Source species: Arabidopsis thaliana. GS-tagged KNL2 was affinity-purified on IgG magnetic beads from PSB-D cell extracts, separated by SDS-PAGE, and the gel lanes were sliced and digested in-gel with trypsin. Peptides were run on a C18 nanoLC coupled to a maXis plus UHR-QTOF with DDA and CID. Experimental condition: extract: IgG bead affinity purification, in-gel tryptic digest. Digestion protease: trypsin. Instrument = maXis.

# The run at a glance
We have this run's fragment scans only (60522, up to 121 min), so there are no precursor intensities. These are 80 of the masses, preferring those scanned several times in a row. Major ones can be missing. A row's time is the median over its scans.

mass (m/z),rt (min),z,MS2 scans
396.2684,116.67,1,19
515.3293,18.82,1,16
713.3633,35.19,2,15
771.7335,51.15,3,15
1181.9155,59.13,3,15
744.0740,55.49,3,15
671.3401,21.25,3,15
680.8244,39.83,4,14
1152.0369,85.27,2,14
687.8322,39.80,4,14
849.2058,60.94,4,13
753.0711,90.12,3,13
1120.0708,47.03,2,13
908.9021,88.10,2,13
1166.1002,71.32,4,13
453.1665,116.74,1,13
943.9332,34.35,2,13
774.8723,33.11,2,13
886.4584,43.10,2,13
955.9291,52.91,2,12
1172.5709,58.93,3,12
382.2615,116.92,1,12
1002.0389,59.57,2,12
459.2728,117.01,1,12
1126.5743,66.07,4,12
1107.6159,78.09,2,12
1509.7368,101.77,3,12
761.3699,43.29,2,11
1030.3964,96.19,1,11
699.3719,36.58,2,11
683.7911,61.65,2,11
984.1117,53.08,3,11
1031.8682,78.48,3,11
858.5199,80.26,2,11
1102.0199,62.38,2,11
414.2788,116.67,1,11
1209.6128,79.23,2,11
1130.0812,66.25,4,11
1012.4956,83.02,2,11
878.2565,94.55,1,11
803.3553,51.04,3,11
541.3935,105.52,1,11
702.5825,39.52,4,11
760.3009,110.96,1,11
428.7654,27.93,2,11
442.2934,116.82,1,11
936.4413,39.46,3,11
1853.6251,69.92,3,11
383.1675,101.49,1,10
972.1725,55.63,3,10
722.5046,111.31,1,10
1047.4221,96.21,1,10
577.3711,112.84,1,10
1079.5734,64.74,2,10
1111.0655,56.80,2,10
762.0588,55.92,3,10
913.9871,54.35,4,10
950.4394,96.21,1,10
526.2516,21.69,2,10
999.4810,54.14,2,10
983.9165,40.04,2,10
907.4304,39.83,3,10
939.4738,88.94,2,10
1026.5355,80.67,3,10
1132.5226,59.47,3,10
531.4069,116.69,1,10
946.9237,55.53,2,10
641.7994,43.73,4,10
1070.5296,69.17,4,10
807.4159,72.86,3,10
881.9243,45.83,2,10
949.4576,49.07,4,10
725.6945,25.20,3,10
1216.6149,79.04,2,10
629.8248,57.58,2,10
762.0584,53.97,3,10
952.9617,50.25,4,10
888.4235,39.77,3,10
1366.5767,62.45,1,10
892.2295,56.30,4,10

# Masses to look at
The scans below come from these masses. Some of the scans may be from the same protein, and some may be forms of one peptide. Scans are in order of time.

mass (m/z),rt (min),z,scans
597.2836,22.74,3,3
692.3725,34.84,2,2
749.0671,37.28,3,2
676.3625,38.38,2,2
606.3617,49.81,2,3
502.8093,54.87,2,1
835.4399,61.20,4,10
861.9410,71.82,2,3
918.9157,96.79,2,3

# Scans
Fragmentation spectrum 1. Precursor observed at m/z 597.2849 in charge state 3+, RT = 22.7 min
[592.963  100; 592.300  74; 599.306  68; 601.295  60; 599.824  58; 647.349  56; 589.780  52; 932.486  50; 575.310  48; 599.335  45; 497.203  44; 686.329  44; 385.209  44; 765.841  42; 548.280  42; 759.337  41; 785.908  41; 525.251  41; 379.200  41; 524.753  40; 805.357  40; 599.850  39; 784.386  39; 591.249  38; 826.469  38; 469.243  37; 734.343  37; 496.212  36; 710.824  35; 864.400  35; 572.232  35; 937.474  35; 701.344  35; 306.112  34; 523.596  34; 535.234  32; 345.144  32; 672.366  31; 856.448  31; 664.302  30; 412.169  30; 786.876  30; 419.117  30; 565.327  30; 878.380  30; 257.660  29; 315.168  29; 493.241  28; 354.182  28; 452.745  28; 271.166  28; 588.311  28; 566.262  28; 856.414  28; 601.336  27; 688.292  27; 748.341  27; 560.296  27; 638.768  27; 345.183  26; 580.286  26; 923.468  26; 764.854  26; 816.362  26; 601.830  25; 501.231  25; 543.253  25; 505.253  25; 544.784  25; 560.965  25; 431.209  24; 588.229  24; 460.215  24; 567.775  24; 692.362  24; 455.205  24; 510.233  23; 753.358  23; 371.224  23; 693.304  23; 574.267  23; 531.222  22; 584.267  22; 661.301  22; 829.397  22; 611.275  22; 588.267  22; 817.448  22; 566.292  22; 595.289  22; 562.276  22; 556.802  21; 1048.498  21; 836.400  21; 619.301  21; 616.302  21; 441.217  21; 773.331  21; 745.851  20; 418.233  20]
What each peak is: 619.301: y5, 748.341: y6 +E, 805.357: y7 +G, 496.212: y9^2 +GE, 371.224: b3 +KLE, 686.329: b6 +AED, 856.448: b8 +LG, 493.241: b9^2 +E, 601.295: y5-18, 765.841: y14-18^2
Likeliest peptide: KLEAEDLGEGESEQQK (90%)

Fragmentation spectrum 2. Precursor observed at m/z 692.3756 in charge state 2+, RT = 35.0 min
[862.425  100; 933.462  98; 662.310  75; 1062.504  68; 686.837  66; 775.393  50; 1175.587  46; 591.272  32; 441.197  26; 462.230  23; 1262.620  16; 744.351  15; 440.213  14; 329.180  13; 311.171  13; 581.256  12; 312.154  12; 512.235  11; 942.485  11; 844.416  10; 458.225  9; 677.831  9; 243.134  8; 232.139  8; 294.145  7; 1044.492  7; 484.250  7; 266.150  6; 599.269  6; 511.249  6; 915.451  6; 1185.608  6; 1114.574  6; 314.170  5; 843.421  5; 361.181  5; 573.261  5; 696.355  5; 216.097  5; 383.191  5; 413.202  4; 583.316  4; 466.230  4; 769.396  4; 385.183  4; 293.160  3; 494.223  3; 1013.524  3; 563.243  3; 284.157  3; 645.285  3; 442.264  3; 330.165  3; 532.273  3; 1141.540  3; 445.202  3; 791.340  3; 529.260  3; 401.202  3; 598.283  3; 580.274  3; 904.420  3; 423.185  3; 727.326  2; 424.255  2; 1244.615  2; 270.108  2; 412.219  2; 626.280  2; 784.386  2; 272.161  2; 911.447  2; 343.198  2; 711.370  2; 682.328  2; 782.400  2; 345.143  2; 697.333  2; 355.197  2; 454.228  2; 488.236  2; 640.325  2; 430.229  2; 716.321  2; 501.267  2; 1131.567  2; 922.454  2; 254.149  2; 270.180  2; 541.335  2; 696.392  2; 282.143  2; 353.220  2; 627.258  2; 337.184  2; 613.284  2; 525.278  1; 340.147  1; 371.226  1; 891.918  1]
What each peak is: 532.273: y4, 744.351: y6 +PD, 843.421: y7 +V, 942.485: y8 +V, 1013.524: y9 +A, 1114.574: y10 +T, 1185.608: y11 +A, 270.180: b3 +VVA, 371.226: b4 +T, 442.264: b5 +A, 541.335: b6 +V, 727.326: y6-17, 413.202: y7-18^2, 353.220: b4-18, 424.255: b5-18
Likeliest peptide: VVATAVVPDEVER (90%)

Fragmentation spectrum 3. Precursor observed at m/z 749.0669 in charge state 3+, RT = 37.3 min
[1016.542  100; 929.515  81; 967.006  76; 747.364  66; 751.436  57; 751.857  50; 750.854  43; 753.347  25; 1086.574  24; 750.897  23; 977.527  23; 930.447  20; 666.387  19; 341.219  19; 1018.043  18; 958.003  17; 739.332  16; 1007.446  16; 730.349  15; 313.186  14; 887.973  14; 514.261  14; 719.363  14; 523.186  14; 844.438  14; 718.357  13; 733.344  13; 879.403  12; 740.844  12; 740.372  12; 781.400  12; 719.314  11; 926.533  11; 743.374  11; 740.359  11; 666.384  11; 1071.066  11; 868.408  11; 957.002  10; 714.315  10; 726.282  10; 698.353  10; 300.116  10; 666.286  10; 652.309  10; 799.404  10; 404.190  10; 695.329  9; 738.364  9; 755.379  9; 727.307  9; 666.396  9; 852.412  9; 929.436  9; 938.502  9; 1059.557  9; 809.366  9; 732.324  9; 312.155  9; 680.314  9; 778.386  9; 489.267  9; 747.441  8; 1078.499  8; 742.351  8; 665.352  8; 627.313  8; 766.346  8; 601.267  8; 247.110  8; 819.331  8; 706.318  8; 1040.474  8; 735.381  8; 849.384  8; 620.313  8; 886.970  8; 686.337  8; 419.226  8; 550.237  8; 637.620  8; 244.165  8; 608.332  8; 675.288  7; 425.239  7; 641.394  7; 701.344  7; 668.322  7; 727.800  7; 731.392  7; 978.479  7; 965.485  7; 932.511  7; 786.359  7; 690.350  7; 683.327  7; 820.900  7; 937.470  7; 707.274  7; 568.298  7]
What each peak is: 1086.574: y10, 887.973: y17^2, 938.502: y18^2 +T, 967.006: y19^2 +G, 1016.542: y20^2 +V, 313.186: b3 +NVV, 958.003: y19-18^2, 627.313: b7-18
Likeliest peptide: NVVGTSSSVTVKPEVPTTLSDK (60%)

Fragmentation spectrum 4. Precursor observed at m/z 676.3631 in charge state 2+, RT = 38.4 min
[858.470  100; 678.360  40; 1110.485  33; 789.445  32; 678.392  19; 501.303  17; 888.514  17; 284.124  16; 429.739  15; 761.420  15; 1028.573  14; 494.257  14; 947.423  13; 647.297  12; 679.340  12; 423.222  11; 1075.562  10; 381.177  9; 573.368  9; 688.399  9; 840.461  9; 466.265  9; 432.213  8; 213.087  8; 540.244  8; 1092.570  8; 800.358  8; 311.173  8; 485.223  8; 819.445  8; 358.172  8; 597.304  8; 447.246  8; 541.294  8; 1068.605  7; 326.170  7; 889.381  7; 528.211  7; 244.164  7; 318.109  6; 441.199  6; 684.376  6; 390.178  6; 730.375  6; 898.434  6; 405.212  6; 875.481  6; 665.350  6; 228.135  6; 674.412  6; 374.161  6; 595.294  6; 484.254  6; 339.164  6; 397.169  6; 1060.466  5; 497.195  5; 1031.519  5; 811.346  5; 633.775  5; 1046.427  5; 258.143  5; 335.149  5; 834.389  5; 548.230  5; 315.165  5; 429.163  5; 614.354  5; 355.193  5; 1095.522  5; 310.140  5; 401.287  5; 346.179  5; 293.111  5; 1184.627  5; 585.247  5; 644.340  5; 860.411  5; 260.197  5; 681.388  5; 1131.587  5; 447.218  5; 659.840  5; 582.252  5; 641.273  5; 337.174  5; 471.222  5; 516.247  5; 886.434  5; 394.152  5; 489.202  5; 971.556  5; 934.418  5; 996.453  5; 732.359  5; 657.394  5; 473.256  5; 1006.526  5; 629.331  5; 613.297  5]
What each peak is: 501.303: y5, 761.420: y7 +PY, 858.470: y8 +P, 429.739: y8^2, 971.556: y9 +L, 1068.605: y10 +P, 284.124: b3 +APD, 381.177: b4 +P, 494.257: b5 +L, 840.461: y8-18, 466.265: a5, 258.143: ASV internal, 310.140: PDP internal, 326.170: DPL internal, 423.222: PDPL internal, 516.247: PYPAS internal, 613.297: PPYPAS internal
Likeliest peptide: APDPLPPYPASVK (90%)
Apparently also in the isolation window: MEGM(ox)VTDLTLAR, 2+, precursor 676.83. Ions: 318.109: b3, 573.368: y5, 688.399: y6, 789.445: y7, 888.514: y8, 1092.570: y10

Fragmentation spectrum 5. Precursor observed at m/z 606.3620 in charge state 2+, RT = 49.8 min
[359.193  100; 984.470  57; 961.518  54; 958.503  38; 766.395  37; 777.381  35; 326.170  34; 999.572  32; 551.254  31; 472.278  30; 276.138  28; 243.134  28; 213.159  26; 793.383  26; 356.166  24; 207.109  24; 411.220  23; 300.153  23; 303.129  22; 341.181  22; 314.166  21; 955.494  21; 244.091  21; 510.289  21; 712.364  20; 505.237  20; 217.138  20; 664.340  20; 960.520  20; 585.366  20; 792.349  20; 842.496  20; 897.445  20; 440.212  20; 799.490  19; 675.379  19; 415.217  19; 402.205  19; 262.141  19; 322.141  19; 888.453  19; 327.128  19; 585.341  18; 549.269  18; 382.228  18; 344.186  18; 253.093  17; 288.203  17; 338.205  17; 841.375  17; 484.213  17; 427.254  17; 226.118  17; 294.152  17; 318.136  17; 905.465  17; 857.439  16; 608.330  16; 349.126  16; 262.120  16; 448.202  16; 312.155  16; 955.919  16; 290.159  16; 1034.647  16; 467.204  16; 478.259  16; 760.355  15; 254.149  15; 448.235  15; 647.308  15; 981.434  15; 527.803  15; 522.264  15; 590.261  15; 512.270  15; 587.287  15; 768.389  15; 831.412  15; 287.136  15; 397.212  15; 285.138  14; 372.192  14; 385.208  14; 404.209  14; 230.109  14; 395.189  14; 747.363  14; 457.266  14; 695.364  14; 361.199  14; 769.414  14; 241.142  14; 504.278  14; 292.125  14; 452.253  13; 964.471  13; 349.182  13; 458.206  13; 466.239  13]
What each peak is: 262.141: y2 +DK, 359.193: y3 +P, 472.278: y4 +L, 585.366: y5 +L, 799.490: y7 +IT, 999.572: y9 +AE, 213.159: b2 +VL, 341.181: y3-18
Likeliest peptide: VLAEITLLPDK (90%)

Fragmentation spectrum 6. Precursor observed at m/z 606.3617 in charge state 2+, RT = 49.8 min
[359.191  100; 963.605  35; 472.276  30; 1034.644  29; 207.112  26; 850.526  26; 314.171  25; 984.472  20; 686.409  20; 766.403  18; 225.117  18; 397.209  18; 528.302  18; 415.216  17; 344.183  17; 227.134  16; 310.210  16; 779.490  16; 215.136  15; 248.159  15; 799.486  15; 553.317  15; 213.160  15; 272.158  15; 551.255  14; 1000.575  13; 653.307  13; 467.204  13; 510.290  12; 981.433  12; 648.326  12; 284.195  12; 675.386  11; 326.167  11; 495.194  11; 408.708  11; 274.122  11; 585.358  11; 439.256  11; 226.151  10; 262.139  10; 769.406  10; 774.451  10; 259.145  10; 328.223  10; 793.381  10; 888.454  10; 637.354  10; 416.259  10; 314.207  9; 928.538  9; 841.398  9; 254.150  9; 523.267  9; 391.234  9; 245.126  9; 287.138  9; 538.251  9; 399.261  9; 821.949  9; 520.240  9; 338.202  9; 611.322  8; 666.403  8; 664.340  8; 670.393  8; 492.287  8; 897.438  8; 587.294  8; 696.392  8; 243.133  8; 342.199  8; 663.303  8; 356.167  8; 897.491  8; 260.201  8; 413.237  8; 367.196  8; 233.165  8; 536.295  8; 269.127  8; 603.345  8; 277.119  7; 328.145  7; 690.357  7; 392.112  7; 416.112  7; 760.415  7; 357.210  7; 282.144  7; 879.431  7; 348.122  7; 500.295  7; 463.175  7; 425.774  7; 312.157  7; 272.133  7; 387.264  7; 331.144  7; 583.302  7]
Same precursor as scan 5 and at about the same time. Recurring here: that scan's b2, y2, y3, y4, y5 and y7.
What each peak is: 262.139: y2 +DK, 359.191: y3 +P, 472.276: y4 +L, 585.358: y5 +L, 686.409: y6 +T, 799.486: y7 +I, 928.538: y8 +E, 500.295: y9^2 +A, 213.160: b2 +VL, 284.195: b3 +A, 413.237: b4 +E
Likeliest peptide: VLAEITLLPDK (99%)
Apparently also in the isolation window: SALVQFHALALLHQIR, 3+, precursor 606.36. Ions: 272.158: b3, 416.259: y3, 553.317: y4, 666.403: y5, 779.490: y6, 850.526: y7, 963.605: y8, 1034.644: y9

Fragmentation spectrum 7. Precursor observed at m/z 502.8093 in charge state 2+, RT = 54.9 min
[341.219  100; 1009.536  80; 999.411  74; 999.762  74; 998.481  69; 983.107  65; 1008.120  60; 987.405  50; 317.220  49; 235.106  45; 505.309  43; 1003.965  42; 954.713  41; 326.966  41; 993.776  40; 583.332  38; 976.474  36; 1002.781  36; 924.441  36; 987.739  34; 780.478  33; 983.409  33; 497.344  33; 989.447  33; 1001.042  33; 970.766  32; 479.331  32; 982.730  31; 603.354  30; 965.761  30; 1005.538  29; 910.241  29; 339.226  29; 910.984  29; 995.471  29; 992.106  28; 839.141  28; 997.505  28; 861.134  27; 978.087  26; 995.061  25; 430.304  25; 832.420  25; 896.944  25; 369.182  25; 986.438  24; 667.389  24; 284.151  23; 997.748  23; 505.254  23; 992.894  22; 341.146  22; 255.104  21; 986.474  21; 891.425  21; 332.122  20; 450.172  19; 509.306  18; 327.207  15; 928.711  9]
What each peak is: 317.220: y3 +LGK, 430.304: y4 +L, 235.106: b2 +YA
Likeliest peptide: YALLNLLGK (90%)

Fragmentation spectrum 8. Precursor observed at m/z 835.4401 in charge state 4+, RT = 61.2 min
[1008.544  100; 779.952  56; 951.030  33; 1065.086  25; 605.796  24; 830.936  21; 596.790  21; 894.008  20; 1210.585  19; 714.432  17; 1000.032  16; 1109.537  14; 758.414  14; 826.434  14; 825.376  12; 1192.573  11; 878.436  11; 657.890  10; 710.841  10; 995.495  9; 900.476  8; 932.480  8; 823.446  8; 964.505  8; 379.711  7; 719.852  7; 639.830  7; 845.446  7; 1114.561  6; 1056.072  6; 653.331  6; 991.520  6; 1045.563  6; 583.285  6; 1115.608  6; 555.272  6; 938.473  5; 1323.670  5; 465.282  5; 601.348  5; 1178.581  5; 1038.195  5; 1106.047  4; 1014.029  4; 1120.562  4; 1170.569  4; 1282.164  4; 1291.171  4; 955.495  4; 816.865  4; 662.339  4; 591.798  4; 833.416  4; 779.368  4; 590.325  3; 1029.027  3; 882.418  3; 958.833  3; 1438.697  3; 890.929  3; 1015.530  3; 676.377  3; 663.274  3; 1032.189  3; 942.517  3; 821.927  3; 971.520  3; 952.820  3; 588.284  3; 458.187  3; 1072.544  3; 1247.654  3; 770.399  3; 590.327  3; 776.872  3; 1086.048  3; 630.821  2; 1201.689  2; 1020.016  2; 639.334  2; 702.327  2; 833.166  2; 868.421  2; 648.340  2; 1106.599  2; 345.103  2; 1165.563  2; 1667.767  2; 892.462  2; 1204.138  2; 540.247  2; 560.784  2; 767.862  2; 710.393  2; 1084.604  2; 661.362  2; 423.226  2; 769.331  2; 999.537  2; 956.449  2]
What each peak is: nothing assigned
Likeliest peptide: no reliable match

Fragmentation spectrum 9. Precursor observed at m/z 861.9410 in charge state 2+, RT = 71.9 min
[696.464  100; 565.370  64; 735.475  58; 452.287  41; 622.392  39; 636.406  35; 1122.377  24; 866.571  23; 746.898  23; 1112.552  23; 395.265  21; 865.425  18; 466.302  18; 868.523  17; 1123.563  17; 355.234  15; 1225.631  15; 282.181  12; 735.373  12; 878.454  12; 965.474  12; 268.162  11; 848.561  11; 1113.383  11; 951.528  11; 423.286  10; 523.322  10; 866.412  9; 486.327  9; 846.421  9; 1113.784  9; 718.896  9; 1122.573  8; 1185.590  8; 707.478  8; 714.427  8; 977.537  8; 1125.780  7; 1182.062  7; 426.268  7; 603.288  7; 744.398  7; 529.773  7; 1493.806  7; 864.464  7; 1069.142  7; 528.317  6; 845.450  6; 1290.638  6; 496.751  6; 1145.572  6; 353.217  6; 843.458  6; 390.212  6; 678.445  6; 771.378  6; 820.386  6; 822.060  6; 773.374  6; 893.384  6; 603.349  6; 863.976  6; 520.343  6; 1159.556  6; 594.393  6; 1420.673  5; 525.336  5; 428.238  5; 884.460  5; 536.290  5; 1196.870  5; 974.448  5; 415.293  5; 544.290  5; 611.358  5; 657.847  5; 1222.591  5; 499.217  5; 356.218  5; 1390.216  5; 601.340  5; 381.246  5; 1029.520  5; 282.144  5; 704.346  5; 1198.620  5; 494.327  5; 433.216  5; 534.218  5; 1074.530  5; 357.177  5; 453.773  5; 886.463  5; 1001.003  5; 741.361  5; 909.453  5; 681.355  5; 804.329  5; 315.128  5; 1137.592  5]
What each peak is: 735.373: y6, 866.412: y7 +M, 965.474: y8 +V, 1112.552: y9 +F, 1225.631: y10 +L, 746.898: y13^2 +PGL
Likeliest peptide: ETPGLLFVMMQESLK (90%)

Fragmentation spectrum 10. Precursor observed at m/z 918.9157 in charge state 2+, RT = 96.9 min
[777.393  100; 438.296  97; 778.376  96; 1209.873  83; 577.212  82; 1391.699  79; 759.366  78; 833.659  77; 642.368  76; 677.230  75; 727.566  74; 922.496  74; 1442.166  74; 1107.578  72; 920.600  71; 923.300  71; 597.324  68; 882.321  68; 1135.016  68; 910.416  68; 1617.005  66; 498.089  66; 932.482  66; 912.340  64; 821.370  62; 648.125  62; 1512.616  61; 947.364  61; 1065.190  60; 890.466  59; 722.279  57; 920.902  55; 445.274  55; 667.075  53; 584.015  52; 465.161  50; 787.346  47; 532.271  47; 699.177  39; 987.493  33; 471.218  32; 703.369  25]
What each peak is: nothing assigned
Likeliest peptide: no reliable match

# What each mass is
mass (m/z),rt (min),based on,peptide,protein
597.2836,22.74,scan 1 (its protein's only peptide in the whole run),KLEAEDLGEGESEQQK,RH5 (rests on one peptide)
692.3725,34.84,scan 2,VVATAVVPDEVER,CNX1
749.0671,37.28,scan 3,NVVGTSSSVTVKPEVPTTLSDK (uncertain),"SIN-like family protein (Q9FGZ3), if the peptide is right"
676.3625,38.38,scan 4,APDPLPPYPASVK,CNX1
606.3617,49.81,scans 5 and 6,VLAEITLLPDK,hypothetical protein (A0A7G2ESW9)
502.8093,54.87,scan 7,YALLNLLGK,TOUSLED
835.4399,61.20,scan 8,unknown,-
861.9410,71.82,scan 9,ETPGLLFVMMQESLK,CNX1
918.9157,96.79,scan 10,unknown,-

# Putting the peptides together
- Scans 2, 4 and 9: 3 peptides of Molybdopterin biosynthesis protein CNX1 (CNX1, Q39054). These scans cover residues 54-66, 507-519 and 561-575 of its 670 residues.